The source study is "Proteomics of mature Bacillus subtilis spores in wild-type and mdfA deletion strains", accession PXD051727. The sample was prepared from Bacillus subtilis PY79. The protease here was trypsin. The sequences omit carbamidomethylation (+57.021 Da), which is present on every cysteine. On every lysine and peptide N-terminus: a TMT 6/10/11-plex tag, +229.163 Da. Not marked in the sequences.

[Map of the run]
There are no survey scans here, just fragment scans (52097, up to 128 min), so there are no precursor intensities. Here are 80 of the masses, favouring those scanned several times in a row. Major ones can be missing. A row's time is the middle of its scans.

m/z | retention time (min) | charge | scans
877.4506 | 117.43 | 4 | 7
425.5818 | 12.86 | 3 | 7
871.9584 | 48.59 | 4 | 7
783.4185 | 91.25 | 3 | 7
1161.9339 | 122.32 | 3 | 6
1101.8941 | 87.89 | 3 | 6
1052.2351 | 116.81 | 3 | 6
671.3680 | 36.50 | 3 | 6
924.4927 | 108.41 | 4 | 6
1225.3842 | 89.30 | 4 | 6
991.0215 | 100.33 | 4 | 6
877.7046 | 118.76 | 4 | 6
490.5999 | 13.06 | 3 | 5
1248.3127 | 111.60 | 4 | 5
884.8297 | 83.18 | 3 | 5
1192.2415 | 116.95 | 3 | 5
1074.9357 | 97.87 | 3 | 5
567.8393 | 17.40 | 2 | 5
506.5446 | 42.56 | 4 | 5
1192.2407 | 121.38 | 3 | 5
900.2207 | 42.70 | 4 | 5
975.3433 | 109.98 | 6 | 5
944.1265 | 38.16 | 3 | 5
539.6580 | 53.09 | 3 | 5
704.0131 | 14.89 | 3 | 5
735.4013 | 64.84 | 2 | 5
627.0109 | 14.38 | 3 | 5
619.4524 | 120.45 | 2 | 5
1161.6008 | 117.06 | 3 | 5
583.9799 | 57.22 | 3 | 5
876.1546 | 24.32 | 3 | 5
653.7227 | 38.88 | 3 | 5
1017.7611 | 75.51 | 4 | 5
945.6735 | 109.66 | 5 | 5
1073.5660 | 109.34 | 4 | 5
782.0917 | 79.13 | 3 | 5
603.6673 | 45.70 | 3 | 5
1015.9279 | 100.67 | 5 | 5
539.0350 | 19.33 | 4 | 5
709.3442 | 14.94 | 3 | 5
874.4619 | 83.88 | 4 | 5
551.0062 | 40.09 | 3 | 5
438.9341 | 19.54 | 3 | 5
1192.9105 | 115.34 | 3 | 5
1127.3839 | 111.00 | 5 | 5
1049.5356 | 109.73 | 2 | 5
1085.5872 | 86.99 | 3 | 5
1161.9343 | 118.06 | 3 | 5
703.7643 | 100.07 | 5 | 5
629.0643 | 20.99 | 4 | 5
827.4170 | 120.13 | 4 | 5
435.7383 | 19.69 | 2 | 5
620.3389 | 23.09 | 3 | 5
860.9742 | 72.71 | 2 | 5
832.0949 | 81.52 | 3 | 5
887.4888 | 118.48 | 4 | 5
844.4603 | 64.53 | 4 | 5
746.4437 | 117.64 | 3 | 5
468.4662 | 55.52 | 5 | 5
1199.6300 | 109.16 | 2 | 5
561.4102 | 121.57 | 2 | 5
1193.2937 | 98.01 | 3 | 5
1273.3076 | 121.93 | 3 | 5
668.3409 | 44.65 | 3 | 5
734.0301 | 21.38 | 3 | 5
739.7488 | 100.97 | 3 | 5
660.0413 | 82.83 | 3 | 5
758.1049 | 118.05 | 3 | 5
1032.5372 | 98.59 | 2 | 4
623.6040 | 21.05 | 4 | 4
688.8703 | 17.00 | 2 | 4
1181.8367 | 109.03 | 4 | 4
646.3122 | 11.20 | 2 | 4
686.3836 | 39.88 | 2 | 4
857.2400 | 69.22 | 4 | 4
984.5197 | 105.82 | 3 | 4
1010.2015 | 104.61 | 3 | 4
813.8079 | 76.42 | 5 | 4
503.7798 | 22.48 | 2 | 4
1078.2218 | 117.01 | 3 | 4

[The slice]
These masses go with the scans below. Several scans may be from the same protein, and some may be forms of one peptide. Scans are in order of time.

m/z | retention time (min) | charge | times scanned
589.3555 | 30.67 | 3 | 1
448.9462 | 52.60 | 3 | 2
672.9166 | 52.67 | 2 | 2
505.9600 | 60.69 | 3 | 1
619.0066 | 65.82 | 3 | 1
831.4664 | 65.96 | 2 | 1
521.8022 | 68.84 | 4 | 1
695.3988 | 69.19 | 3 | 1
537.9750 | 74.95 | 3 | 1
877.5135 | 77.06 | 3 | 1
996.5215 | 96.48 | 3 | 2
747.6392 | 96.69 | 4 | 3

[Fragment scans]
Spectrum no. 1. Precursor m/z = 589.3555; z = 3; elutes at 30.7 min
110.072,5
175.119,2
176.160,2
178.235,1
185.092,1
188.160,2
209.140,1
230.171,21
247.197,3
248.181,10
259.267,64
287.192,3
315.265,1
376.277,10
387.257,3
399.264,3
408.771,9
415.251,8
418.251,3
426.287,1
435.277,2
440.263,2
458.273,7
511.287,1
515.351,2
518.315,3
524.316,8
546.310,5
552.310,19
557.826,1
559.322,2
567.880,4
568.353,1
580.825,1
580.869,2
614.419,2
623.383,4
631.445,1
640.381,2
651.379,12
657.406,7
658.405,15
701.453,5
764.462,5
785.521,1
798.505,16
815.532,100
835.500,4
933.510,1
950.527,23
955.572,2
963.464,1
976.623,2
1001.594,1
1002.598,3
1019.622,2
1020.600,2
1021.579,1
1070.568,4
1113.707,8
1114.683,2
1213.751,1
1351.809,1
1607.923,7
Fragment matches: 376.277 = y1, 631.445 = y3, 815.532 = y5, 1001.594 = y7, 1114.683 = y8, 1213.751 = y9, 287.192 = b1, 415.251 = b2, 552.310 = b3, 651.379 = b4, 764.462 = b5, 835.500 = b6, 418.251 = b6++, 950.527 = b7, 515.351 = y2-NH3, 614.419 = y3-NH3, 701.453 = y4-NH3, 798.505 = y5-NH3, 399.264 = y5-H2O++, 933.510 = b7-NH3, 387.257 = a2, 524.316 = a3, 623.383 = a4, 185.092 = internal PS, 440.263 = internal PSVR, 110.072 = imm(H), 230.171 = tag ion, 1002.598 = y7 isotope
Candidate sequences:
* GQHVIADPSVRK via the M+1 peak, 99%
Source protein: Glycine--tRNA ligase beta subunit (glyS, P54381)

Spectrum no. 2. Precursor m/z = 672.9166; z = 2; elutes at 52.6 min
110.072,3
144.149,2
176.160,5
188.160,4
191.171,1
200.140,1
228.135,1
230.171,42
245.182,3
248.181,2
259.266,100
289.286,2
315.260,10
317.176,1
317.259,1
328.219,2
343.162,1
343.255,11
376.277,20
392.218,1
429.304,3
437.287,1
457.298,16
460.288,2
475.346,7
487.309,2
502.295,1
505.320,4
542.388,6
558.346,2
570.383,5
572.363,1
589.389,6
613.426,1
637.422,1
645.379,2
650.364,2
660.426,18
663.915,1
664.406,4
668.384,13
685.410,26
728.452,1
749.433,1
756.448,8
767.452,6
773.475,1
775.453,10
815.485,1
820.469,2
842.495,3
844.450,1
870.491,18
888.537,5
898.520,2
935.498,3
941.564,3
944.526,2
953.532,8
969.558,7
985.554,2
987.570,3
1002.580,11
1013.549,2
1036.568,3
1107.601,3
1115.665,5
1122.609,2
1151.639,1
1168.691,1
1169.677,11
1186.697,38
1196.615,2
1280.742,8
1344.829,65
Fragment matches: 376.277 = y1, 475.346 = y2, 589.389 = y3, 660.426 = y4, 775.453 = y5, 888.537 = y6, 1002.580 = y7, 343.255 = b1, 457.298 = b2, 570.383 = b3, 685.410 = b4, 756.448 = b5, 870.491 = b6, 969.558 = b7, 572.363 = y3-NH3, 985.554 = y7-NH3, 668.384 = b4-NH3, 315.260 = a1, 429.304 = a2, 542.388 = a3, 728.452 = a5, 842.495 = a6, 941.564 = a7, 663.915 = p-H2O++, 664.406 = p-NH3++, 1344.829 = p, 343.162 = internal NID, 230.171 = tag ion
Candidate sequences:
* LNIDANVK, 99%
Source protein: Glycine--tRNA ligase beta subunit (glyS, P54381)

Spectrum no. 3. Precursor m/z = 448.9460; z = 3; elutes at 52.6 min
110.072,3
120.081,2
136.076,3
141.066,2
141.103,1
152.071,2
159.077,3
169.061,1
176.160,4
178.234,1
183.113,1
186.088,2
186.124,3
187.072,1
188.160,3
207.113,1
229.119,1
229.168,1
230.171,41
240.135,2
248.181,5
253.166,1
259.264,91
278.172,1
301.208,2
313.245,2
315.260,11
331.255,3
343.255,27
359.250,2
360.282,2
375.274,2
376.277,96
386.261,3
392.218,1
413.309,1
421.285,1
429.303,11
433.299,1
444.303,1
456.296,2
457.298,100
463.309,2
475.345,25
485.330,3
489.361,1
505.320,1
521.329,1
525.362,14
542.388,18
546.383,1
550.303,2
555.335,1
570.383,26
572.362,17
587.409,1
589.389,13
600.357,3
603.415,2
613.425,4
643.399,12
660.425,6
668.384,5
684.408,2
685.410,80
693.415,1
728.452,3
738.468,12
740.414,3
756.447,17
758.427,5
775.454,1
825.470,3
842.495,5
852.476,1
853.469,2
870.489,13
The same neutral mass as scan 2, at another charge and at about the same time. Recurring here: scan 2's b4, b5, b6, y1, y2, y3, y4 and y5.
Fragment matches: 376.277 = y1, 475.345 = y2, 589.389 = y3, 660.425 = y4, 775.454 = y5, 343.255 = b1, 457.298 = b2, 570.383 = b3, 685.410 = b4, 756.447 = b5, 870.489 = b6, 359.250 = y1-NH3, 572.362 = y3-NH3, 643.399 = y4-NH3, 758.427 = y5-NH3, 668.384 = b4-NH3, 852.476 = b6-H2O, 853.469 = b6-NH3, 315.260 = a1, 429.303 = a2, 542.388 = a3, 728.452 = a5, 842.495 = a6, 159.077 = internal DA-CO, 186.088 = internal AN, 187.072 = internal DA, 229.119 = internal ID, 230.171 = tag ion
Candidate sequences:
* LNIDANVK, 99%
Source protein: Glycine--tRNA ligase beta subunit (glyS, P54381)

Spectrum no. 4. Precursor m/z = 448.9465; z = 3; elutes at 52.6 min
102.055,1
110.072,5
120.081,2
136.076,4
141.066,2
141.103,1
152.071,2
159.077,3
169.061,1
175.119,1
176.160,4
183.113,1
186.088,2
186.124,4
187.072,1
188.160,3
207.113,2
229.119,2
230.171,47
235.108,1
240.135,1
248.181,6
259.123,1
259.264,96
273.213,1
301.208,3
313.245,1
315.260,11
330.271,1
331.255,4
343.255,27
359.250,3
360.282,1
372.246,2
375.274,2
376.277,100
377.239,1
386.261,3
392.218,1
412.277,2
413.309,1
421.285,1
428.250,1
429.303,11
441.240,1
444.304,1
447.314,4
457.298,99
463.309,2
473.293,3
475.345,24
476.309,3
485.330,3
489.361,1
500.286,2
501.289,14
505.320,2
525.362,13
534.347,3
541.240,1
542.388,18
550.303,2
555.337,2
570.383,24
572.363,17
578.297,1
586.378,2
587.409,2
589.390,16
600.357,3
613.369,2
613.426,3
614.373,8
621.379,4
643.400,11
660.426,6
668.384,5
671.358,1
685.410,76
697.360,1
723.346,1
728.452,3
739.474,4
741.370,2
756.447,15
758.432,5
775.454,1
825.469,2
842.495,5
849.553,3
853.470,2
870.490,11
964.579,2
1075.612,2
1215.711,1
Same neutral mass as scan 2, at another charge and at about the same time. The peaks in common include scan 2's b4, b5, b6, y1, y2, y3, y4 and y5.
Fragment matches: 376.277 = y1, 475.345 = y2, 589.390 = y3, 660.426 = y4, 775.454 = y5, 343.255 = b1, 457.298 = b2, 570.383 = b3, 685.410 = b4, 756.447 = b5, 870.490 = b6, 359.250 = y1-NH3, 572.363 = y3-NH3, 643.400 = y4-NH3, 758.432 = y5-NH3, 668.384 = b4-NH3, 853.470 = b6-NH3, 315.260 = a1, 429.303 = a2, 542.388 = a3, 728.452 = a5, 842.495 = a6, 159.077 = internal DA-CO, 186.088 = internal AN, 187.072 = internal DA, 229.119 = internal ID, 230.171 = tag ion
Candidate sequences:
* LNIDANVK, 99%
Source protein: Glycine--tRNA ligase beta subunit (glyS, P54381)

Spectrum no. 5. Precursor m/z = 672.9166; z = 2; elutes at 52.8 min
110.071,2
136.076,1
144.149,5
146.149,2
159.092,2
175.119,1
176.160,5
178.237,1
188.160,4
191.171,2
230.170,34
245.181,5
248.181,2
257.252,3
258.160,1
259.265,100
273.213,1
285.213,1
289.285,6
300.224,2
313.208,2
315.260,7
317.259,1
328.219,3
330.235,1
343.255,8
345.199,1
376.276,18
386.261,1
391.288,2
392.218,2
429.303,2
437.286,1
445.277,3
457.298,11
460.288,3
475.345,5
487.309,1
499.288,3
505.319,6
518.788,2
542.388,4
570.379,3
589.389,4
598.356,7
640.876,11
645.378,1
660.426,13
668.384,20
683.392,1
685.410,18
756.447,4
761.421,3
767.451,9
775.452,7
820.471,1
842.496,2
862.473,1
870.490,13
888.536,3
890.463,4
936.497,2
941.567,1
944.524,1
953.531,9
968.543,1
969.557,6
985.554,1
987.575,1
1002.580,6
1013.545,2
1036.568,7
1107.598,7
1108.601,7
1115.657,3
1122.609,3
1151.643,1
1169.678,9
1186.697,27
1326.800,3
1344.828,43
Same precursor as scan 2 and at about the same time. Recurring here: that scan's b7, y1, y2, y3, y4, y5, y6 and y7.
Fragment matches: 376.276 = y1, 475.345 = y2, 589.389 = y3, 660.426 = y4, 775.452 = y5, 888.536 = y6, 1002.580 = y7, 343.255 = b1, 457.298 = b2, 570.379 = b3, 685.410 = b4, 756.447 = b5, 870.490 = b6, 969.557 = b7, 985.554 = y7-NH3, 668.384 = b4-NH3, 315.260 = a1, 429.303 = a2, 542.388 = a3, 842.496 = a6, 941.567 = a7, 1344.828 = p, 230.170 = tag ion
Candidate sequences:
* LNIDANVK, 99%
Source protein: Glycine--tRNA ligase beta subunit (glyS, P54381)

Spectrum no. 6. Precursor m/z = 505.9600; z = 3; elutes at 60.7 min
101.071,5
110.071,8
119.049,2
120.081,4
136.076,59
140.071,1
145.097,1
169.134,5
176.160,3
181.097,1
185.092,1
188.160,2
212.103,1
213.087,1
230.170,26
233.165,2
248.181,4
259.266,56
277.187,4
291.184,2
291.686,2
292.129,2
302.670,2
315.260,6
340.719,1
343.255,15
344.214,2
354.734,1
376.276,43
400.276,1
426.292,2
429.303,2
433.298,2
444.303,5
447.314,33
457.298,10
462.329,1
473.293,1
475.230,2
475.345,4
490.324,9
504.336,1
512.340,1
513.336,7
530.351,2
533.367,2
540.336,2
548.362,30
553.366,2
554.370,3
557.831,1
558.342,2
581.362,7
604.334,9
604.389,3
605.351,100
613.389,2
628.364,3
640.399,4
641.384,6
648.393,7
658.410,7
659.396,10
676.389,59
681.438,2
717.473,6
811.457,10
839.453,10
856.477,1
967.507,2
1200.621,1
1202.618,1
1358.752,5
Fragment matches: 376.276 = y1, 447.314 = y2, 548.362 = y3, 343.255 = b1, 490.324 = b2, 605.351 = b3, 676.389 = b4, 839.453 = b5, 967.507 = b6, 429.303 = y2-H2O, 530.351 = y3-H2O, 658.410 = y4-H2O, 659.396 = y4-NH3, 315.260 = a1, 462.329 = a2, 648.393 = a4, 811.457 = a5, 292.129 = internal YQ, 101.071 = imm(Q), 120.081 = imm(F), 136.076 = imm(Y), 230.170 = tag ion
Candidate sequences:
* LFDAYQTAK via the M+1 peak, 99%
Source protein: Glycine--tRNA ligase beta subunit (glyS, P54381)

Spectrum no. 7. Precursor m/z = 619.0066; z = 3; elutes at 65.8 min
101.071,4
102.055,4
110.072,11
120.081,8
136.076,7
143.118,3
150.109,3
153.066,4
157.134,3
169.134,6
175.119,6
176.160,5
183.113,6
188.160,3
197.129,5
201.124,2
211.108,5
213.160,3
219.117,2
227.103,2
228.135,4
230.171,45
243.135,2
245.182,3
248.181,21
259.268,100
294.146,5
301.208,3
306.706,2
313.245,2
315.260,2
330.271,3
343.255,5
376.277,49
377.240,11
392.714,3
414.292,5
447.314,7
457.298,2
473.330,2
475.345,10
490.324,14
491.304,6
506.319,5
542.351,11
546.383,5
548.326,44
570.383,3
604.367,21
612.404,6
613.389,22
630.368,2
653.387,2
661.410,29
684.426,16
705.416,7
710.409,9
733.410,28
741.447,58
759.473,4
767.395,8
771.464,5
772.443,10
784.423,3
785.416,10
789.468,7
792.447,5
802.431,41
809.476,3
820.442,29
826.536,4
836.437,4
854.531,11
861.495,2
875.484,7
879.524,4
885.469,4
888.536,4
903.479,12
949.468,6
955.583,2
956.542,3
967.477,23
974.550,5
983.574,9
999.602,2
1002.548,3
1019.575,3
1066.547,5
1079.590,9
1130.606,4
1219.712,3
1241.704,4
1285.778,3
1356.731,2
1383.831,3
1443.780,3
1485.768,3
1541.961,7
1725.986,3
Fragment matches: 376.277 = y1, 491.304 = y2, 548.326 = y3, 661.410 = y4, 789.468 = y5, 888.536 = y6, 377.240 = b1, 490.324 = b2, 604.367 = b3, 733.410 = b4, 820.442 = b5, 967.477 = b6, 1066.547 = b7, 771.464 = y5-H2O, 772.443 = y5-NH3, 802.431 = b5-H2O, 903.479 = b6-CH4SO, 949.468 = b6-H2O, 1002.548 = b7-CH4SO, 1130.606 = b8-CH4SO, 705.416 = a4, 792.447 = a5, 101.071 = imm(Q), 102.055 = imm(E), 120.081 = imm(F), 230.171 = tag ion
Candidate sequences:
* FLNESM(+15.99)VQLGDK, 99%
Source protein: Glycine--tRNA ligase beta subunit (glyS, P54381)

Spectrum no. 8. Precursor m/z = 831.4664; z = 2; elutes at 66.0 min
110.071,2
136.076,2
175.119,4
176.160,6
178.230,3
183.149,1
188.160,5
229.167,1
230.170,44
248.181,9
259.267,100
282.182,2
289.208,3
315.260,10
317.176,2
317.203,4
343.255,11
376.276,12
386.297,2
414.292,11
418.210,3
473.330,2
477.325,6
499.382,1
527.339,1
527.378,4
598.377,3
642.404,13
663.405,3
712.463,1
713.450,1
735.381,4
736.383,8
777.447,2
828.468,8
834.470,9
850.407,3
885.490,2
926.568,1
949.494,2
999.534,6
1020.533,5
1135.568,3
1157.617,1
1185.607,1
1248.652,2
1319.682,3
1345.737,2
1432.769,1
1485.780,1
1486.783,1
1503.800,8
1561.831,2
Fragment matches: 376.276 = y1, 477.325 = y2, 663.405 = y3, 777.447 = y4, 834.470 = y5, 949.494 = y6, 1020.533 = y7, 1135.568 = y8, 1248.652 = y9, 1319.682 = y10, 343.255 = b1, 414.292 = b2, 527.378 = b3, 642.404 = b4, 828.468 = b6, 885.490 = b7, 999.534 = b8, 1185.607 = b9, 315.260 = a1, 386.297 = a2, 499.382 = a3, 1157.617 = a9, 230.170 = tag ion
Candidate sequences:
* IALDADGNWTK, 99%
Source protein: Glycine--tRNA ligase beta subunit (glyS, P54381)

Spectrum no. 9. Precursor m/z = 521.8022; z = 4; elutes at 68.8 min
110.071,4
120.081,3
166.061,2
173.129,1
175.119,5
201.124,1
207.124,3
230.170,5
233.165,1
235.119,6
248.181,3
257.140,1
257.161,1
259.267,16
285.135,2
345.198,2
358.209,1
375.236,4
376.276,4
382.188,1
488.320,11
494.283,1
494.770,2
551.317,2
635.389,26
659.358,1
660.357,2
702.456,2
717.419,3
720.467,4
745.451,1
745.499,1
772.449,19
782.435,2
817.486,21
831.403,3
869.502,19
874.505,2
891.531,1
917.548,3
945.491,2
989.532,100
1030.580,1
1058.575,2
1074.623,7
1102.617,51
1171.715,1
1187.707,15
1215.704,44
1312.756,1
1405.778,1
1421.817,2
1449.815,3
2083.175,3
Fragment matches: 175.119 = y1, 375.236 = y3, 488.320 = y4, 635.389 = y5, 772.449 = y6, 869.502 = y7, 345.198 = b1, 702.456 = b2, 817.486 = b3, 874.505 = b4, 989.532 = b5, 1102.617 = b6, 1215.704 = b7, 1312.756 = b8, 1449.815 = b9, 257.161 = y2-NH3, 358.209 = y3-NH3, 1074.623 = a6, 1187.707 = a7, 1421.817 = a9, 173.129 = internal TV-CO, 201.124 = internal TV, 207.124 = internal PH-CO, 235.119 = internal PH, 257.140 = internal HF-CO, 285.135 = internal HF, 382.188 = internal PHF, 110.071 = imm(H), 120.081 = imm(F), 230.170 = tag ion
Candidate sequences:
* DKN(+0.98)GDLLPHFITVR, 99%
Source protein: Glycine--tRNA ligase beta subunit (glyS, P54381)

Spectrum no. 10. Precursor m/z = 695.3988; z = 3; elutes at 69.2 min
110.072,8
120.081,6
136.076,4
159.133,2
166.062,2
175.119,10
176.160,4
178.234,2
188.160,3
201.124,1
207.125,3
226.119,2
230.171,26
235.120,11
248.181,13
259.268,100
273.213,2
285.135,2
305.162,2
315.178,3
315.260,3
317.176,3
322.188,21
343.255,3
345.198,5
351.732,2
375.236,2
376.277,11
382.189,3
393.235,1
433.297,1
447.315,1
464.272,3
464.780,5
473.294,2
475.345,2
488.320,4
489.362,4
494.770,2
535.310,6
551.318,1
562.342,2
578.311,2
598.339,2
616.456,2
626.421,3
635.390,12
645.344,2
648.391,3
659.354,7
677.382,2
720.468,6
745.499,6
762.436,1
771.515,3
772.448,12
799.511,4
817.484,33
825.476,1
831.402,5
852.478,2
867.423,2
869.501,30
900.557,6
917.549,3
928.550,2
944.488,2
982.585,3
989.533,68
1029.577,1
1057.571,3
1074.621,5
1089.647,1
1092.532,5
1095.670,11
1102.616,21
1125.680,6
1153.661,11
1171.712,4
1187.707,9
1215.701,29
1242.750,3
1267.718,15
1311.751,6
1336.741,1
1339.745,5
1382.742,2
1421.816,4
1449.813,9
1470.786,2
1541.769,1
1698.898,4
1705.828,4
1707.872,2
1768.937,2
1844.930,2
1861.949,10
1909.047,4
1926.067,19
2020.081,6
Same neutral mass as scan 9, in a different charge state and at about the same time. The peaks in common include that scan's b7, b9, y1, y3, y4, y5, y6 and y7.
Fragment matches: 175.119 = y1, 375.236 = y3, 488.320 = y4, 635.390 = y5, 772.448 = y6, 869.501 = y7, 982.585 = y8, 1095.670 = y9, 1267.718 = y11, 1382.742 = y12, 345.198 = b1, 351.732 = b2++, 817.484 = b3, 989.533 = b5, 1102.616 = b6, 1215.701 = b7, 1449.813 = b9, 852.478 = y7-NH3, 1074.621 = a6, 1187.707 = a7, 1421.816 = a9, 382.189 = internal PHF, 645.344 = internal KN(+0.98)GD, 110.072 = imm(H), 120.081 = imm(F), 230.171 = tag ion
Candidate sequences:
* DKN(+0.98)GDLLPHFITVR, 99%
Source protein: Glycine--tRNA ligase beta subunit (glyS, P54381)

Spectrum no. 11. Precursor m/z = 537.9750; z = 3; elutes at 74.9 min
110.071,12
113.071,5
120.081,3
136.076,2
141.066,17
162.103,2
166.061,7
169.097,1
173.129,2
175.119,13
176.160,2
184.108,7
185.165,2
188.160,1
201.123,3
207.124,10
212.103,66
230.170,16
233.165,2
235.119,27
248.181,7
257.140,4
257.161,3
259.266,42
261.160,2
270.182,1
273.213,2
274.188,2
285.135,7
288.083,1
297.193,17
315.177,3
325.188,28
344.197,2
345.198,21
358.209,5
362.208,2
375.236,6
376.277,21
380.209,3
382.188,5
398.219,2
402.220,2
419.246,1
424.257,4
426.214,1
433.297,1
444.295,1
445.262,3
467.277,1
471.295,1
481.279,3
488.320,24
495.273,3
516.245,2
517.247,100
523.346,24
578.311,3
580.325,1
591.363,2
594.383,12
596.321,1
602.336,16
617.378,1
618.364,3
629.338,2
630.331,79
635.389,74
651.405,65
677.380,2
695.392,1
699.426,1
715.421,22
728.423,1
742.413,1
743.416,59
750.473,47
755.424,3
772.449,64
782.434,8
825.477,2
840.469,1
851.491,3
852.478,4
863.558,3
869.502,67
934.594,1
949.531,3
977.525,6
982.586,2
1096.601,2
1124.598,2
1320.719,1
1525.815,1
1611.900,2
Compared with scan 10, the neutral mass is about 472.27 Da lighter. Recurring here: that scan's y1, y3, y4, y5, y6, y7 and y8. Shifted by that mass: scan 10's b6 to 630.331 (b4 here), b7 to 743.416 (b5 here), b9 to 977.525 (b7 here).
Fragment matches: 175.119 = y1, 274.188 = y2, 375.236 = y3, 488.320 = y4, 635.389 = y5, 772.449 = y6, 869.502 = y7, 982.586 = y8, 345.198 = b1, 402.220 = b2, 517.247 = b3, 630.331 = b4, 743.416 = b5, 840.469 = b6, 977.525 = b7, 1124.598 = b8, 257.161 = y2-NH3, 358.209 = y3-NH3, 471.295 = y4-NH3, 617.378 = y5-H2O, 618.364 = y5-NH3, 755.424 = y6-NH3, 851.491 = y7-H2O, 852.478 = y7-NH3, 1320.719 = b10-H2O, 602.336 = a4, 715.421 = a5, 949.531 = a7, 1096.601 = a8, 1611.900 = p, 173.129 = internal TV-CO, 201.123 = internal TV, 207.124 = internal PH-CO, 233.165 = internal FI-CO, 235.119 = internal PH, 257.140 = internal HF-CO, 261.160 = internal FI, 285.135 = internal HF, 344.197 = internal FIT-H2O, 362.208 = internal FIT, 382.188 = internal PHF, 398.219 = internal HFI, 495.273 = internal LPHF, 596.321 = internal PHFIT, 695.392 = internal PHFITV, 110.071 = imm(H), 120.081 = imm(F), 230.170 = tag ion
Candidate sequences:
* N(+0.98)GDLLPHFITVR, 99%
Source protein: Glycine--tRNA ligase beta subunit (glyS, P54381)

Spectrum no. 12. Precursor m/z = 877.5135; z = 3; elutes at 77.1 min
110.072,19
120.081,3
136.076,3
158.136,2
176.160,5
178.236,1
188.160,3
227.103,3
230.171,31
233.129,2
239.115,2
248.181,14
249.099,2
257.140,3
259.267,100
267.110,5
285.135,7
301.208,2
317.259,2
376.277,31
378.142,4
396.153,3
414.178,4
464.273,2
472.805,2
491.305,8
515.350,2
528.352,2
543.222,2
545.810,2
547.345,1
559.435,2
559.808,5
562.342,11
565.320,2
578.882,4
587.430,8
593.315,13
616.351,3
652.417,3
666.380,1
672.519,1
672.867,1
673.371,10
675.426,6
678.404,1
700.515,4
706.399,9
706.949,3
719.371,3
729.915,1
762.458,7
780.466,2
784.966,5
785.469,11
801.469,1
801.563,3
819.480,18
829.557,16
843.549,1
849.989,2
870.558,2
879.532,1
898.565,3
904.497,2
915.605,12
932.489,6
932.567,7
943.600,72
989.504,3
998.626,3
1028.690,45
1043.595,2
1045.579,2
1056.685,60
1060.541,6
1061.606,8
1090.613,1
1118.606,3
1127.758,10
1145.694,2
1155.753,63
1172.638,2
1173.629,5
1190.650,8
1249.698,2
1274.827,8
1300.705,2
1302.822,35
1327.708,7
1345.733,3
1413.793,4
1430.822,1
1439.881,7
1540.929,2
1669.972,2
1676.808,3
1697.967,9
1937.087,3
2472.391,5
Fragment matches: 376.277 = y1, 491.305 = y2, 562.342 = y3, 675.426 = y4, 762.458 = y5, 819.480 = y6, 932.567 = y7, 1061.606 = y8, 1190.650 = y9, 1327.708 = y10, 587.430 = b1, 700.515 = b2, 829.557 = b3, 943.600 = b4, 1056.685 = b5, 1155.753 = b6, 1302.822 = b7, 1439.881 = b8, 784.966 = b9++, 1697.967 = b10, 801.469 = y6-H2O, 1043.595 = y8-H2O, 1172.638 = y9-H2O, 1173.629 = y9-NH3, 1937.087 = b13-H2O, 559.435 = a1, 672.519 = a2, 801.563 = a3, 915.605 = a4, 1028.690 = a5, 1127.758 = a6, 1274.827 = a7, 1669.972 = a10, 239.115 = internal HE-CO, 249.099 = internal HE-H2O, 257.140 = internal FH-CO, 267.110 = internal HE, 285.135 = internal FH, 378.142 = internal HEE-H2O, 396.153 = internal HEE, 414.178 = internal FHE, 543.222 = internal FHEE, 110.072 = imm(H), 120.081 = imm(F), 230.171 = tag ion, 785.469 = b9++ isotope
Candidate sequences:
* KLENIVFHEELGSLADK via the M+1 peak, 99%
Source protein: Glycine--tRNA ligase beta subunit (glyS, P54381)

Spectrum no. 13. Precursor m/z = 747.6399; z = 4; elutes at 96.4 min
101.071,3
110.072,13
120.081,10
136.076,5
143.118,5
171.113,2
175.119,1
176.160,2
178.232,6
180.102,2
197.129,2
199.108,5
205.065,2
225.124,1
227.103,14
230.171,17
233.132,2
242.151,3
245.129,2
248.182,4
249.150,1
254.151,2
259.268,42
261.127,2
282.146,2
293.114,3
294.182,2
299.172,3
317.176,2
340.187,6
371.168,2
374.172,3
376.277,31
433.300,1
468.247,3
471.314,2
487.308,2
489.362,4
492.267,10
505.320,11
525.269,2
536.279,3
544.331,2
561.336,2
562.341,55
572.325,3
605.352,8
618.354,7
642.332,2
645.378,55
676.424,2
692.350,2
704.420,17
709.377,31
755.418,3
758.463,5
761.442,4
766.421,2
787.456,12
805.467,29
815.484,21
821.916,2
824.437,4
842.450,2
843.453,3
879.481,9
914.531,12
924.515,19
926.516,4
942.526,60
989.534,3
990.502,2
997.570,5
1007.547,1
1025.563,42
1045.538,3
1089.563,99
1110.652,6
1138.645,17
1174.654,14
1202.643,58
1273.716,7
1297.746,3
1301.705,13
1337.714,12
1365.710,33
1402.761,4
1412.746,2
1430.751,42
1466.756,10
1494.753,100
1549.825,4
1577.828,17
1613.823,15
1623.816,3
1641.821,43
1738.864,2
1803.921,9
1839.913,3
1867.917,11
Fragment matches: 376.277 = y1, 505.320 = y2, 562.341 = y3, 709.377 = y4, 879.481 = y6, 1007.547 = y7, 492.267 = b2, 605.352 = b3, 704.420 = b4, 805.467 = b5, 942.526 = b6, 1089.563 = b7, 1202.643 = b8, 1365.710 = b9, 1494.753 = b10, 1641.821 = b11, 1738.864 = b12, 1867.917 = b13, 487.308 = y2-H2O, 544.331 = y3-H2O, 645.378 = y4-CH4SO, 692.350 = y4-NH3, 758.463 = y5-CH4SO, 815.484 = y6-CH4SO, 989.534 = y7-H2O, 787.456 = b5-H2O, 924.515 = b6-H2O, 1025.563 = b7-CH4SO, 536.279 = b7-H2O++, 1138.645 = b8-CH4SO, 1301.705 = b9-CH4SO, 1430.751 = b10-CH4SO, 1577.828 = b11-CH4SO, 1623.816 = b11-H2O, 1803.921 = b13-CH4SO, 676.424 = a4, 914.531 = a6, 1174.654 = a8, 1337.714 = a9, 1466.756 = a10, 1613.823 = a11, 1839.913 = a13, 143.118 = internal GI-CO, 171.113 = internal GI, 199.108 = internal PE-CO, 205.065 = internal M(+15.99)G, 227.103 = internal PE, 233.132 = internal M(+15.99)I-CO, 242.151 = internal LQ, 245.129 = internal FP, 261.127 = internal M(+15.99)I, 293.114 = internal YE, 299.172 = internal LQG, 340.187 = internal PEL, 374.172 = internal EFP, 468.247 = internal PELQ, 525.269 = internal PELQG, 101.071 = imm(Q), 110.072 = imm(H), 120.081 = imm(F), 136.076 = imm(Y), 230.171 = tag ion
Candidate sequences:
* FDLVTHM(+15.99)IYEFPELQGIM(+15.99)GEK, 99%
Source protein: Glycine--tRNA ligase beta subunit (glyS, P54381)

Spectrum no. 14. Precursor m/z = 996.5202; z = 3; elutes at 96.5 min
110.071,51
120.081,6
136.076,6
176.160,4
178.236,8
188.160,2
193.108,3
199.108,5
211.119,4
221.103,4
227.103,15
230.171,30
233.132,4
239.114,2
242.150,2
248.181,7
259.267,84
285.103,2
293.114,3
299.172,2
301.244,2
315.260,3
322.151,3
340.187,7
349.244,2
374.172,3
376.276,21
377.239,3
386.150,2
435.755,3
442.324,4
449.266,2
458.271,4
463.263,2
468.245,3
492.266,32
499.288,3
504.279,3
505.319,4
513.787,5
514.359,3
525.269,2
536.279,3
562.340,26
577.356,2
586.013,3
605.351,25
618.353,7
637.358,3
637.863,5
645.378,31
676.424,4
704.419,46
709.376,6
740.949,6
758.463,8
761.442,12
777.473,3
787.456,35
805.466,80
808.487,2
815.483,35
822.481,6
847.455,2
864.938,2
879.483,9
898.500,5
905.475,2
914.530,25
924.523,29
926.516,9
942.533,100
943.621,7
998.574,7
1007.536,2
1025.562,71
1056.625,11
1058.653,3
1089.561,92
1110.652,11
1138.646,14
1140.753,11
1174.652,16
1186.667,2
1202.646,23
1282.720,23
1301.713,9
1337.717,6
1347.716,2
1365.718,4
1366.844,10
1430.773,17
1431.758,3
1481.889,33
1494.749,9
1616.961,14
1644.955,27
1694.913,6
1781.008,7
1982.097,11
The same neutral mass as scan 13, at another charge and at about the same time. The peaks in common include that scan's b9, b10, y1, y2, y3, y4, y6 and y7.
Fragment matches: 376.276 = y1, 505.319 = y2, 562.340 = y3, 709.376 = y4, 879.483 = y6, 1007.536 = y7, 504.279 = y7++, 377.239 = b1, 492.266 = b2, 605.351 = b3, 704.419 = b4, 805.466 = b5, 942.533 = b6, 1089.561 = b7, 1202.646 = b8, 1365.718 = b9, 1494.749 = b10, 645.378 = y4-CH4SO, 758.463 = y5-CH4SO, 815.483 = y6-CH4SO, 1056.625 = y8-CH4SO, 1282.720 = y10-CH4SO, 787.456 = b5-H2O, 924.523 = b6-H2O, 1025.562 = b7-CH4SO, 536.279 = b7-H2O++, 1138.646 = b8-CH4SO, 1301.713 = b9-CH4SO, 349.244 = a1, 577.356 = a3, 676.424 = a4, 777.473 = a5, 914.530 = a6, 1174.652 = a8, 1337.717 = a9, 199.108 = internal PE-CO, 211.119 = internal TH-CO, 221.103 = internal TH-H2O, 227.103 = internal PE, 239.114 = internal TH, 242.150 = internal LQ, 285.103 = internal HM(+15.99), 293.114 = internal YE, 299.172 = internal LQG, 340.187 = internal PEL, 374.172 = internal EFP, 386.150 = internal THM(+15.99), 468.245 = internal PELQ, 525.269 = internal PELQG, 110.071 = imm(H), 120.081 = imm(F), 136.076 = imm(Y), 230.171 = tag ion
Candidate sequences:
* FDLVTHM(+15.99)IYEFPELQGIM(+15.99)GEK, 90%
Source protein: Glycine--tRNA ligase beta subunit (glyS, P54381)
Likely also present: LVLNKNPENYHAEVEQASFGTGVLVDGLDFSDDKLLQGR, charge 5, m/z 995.93; its peaks: 442.324 = b2, 943.621 = y6, 1058.653 = y7, 1140.753 = b6, 1366.844 = b8, 1781.008 = b11

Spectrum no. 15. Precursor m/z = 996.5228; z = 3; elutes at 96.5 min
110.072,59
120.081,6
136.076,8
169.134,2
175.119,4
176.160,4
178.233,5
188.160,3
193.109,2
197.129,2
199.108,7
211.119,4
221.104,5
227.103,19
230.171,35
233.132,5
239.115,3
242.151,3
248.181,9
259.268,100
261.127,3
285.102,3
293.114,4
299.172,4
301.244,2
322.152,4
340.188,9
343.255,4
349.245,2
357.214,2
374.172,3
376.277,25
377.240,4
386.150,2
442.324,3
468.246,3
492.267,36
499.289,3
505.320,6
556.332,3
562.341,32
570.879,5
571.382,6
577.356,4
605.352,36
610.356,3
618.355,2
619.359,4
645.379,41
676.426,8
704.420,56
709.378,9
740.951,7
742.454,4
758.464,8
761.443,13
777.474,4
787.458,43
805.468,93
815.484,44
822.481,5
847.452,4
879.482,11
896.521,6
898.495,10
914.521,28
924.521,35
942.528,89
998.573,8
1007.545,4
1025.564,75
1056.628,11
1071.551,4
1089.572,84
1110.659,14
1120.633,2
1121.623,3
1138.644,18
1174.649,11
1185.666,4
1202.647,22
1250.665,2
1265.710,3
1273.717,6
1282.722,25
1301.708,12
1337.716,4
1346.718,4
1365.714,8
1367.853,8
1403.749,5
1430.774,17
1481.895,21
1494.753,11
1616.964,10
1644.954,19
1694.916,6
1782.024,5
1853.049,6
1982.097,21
Same precursor as scan 14 and at about the same time. Recurring here: that scan's b9, b10, y1, y2, y3, y4, y6 and y7.
Fragment matches: 376.277 = y1, 505.320 = y2, 562.341 = y3, 709.378 = y4, 879.482 = y6, 1007.545 = y7, 1120.633 = y8, 1346.718 = y10, 377.240 = b1, 492.267 = b2, 605.352 = b3, 704.420 = b4, 805.468 = b5, 942.528 = b6, 1089.572 = b7, 1202.647 = b8, 1365.714 = b9, 1494.753 = b10, 645.379 = y4-CH4SO, 758.464 = y5-CH4SO, 815.484 = y6-CH4SO, 1056.628 = y8-CH4SO, 1185.666 = y9-CH4SO, 1282.722 = y10-CH4SO, 787.458 = b5-H2O, 924.521 = b6-H2O, 1025.564 = b7-CH4SO, 1071.551 = b7-H2O, 1138.644 = b8-CH4SO, 1301.708 = b9-CH4SO, 349.245 = a1, 577.356 = a3, 676.426 = a4, 777.474 = a5, 1174.649 = a8, 1337.716 = a9, 199.108 = internal PE-CO, 211.119 = internal TH-CO, 221.104 = internal TH-H2O, 227.103 = internal PE, 233.132 = internal M(+15.99)I-CO, 239.115 = internal TH, 242.151 = internal LQ, 261.127 = internal M(+15.99)I, 285.102 = internal HM(+15.99), 293.114 = internal YE, 299.172 = internal LQG, 340.188 = internal PEL, 374.172 = internal EFP, 386.150 = internal THM(+15.99), 468.246 = internal PELQ, 110.072 = imm(H), 120.081 = imm(F), 136.076 = imm(Y), 230.171 = tag ion
Candidate sequences:
* FDLVTHM(+15.99)IYEFPELQGIM(+15.99)GEK, 90%
Source protein: Glycine--tRNA ligase beta subunit (glyS, P54381)

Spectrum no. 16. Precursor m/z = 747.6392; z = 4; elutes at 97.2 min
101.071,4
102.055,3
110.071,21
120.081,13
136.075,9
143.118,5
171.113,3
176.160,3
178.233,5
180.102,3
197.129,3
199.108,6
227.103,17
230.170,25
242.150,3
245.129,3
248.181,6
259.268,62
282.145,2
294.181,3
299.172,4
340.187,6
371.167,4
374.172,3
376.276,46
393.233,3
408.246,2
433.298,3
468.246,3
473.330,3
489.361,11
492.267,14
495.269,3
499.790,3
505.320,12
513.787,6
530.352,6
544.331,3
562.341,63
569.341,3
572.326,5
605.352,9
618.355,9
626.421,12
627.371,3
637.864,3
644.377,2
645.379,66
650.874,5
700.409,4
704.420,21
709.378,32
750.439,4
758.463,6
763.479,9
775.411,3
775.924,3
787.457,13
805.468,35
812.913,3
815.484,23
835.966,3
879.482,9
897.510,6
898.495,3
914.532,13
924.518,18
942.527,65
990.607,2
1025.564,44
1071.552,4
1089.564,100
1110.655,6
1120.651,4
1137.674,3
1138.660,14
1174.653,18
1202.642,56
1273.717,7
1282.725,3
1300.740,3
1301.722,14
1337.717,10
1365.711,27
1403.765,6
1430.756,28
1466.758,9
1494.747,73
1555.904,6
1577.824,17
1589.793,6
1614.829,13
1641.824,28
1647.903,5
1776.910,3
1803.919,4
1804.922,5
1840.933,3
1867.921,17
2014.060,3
Same precursor as scan 13. The peaks in common include scan 13's b10, b11, b13, y1, y2, y3, y4 and y6.
Fragment matches: 376.276 = y1, 505.320 = y2, 562.341 = y3, 709.378 = y4, 879.482 = y6, 492.267 = b2, 605.352 = b3, 704.420 = b4, 805.468 = b5, 942.527 = b6, 1089.564 = b7, 1202.642 = b8, 1365.711 = b9, 1494.747 = b10, 1641.824 = b11, 1867.921 = b13, 544.331 = y3-H2O, 645.379 = y4-CH4SO, 758.463 = y5-CH4SO, 815.484 = y6-CH4SO, 495.269 = y7-H2O++, 1282.725 = y10-CH4SO, 787.457 = b5-H2O, 924.518 = b6-H2O, 1025.564 = b7-CH4SO, 1071.552 = b7-H2O, 1430.756 = b10-CH4SO, 1577.824 = b11-CH4SO, 1803.919 = b13-CH4SO, 914.532 = a6, 1174.653 = a8, 1337.717 = a9, 1466.758 = a10, 143.118 = internal GI-CO, 171.113 = internal GI, 199.108 = internal PE-CO, 227.103 = internal PE, 242.150 = internal LQ, 245.129 = internal FP, 299.172 = internal LQG, 340.187 = internal PEL, 374.172 = internal EFP, 468.246 = internal PELQ, 101.071 = imm(Q), 102.055 = imm(E), 110.071 = imm(H), 120.081 = imm(F), 136.075 = imm(Y), 230.170 = tag ion, 1804.922 = b13-CH4SO isotope
Candidate sequences:
* FDLVTHM(+15.99)IYEFPELQGIM(+15.99)GEK, 99%
Source protein: Glycine--tRNA ligase beta subunit (glyS, P54381)

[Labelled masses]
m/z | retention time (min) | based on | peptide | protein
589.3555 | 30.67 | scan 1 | GQHVIADPSVRK via the M+1 peak | glyS
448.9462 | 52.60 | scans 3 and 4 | LNIDANVK | glyS
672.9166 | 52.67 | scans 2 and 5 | LNIDANVK | glyS
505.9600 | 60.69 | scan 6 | LFDAYQTAK via the M+1 peak | glyS
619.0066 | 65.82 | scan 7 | FLNESM(+15.99)VQLGDK | glyS
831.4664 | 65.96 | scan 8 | IALDADGNWTK | glyS
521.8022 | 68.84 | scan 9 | DKN(+0.98)GDLLPHFITVR | glyS
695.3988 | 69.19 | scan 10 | DKN(+0.98)GDLLPHFITVR | glyS
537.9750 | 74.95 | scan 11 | N(+0.98)GDLLPHFITVR | glyS
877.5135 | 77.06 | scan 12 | KLENIVFHEELGSLADK via the M+1 peak | glyS
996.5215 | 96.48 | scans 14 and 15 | FDLVTHM(+15.99)IYEFPELQGIM(+15.99)GEK | glyS
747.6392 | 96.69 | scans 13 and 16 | FDLVTHM(+15.99)IYEFPELQGIM(+15.99)GEK | glyS

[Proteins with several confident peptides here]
- Scans 1, 2, 3, 4, 5, 6, 7, 8, 9, 10, 11, 12, 13, 14, 15 and 16: 9 peptides of Glycine--tRNA ligase beta subunit (glyS, P54381). These scans cover residues 19-30, 79-89, 209-220, 289-302, 337-361, 395-415 and 602-610 of its 679 residues.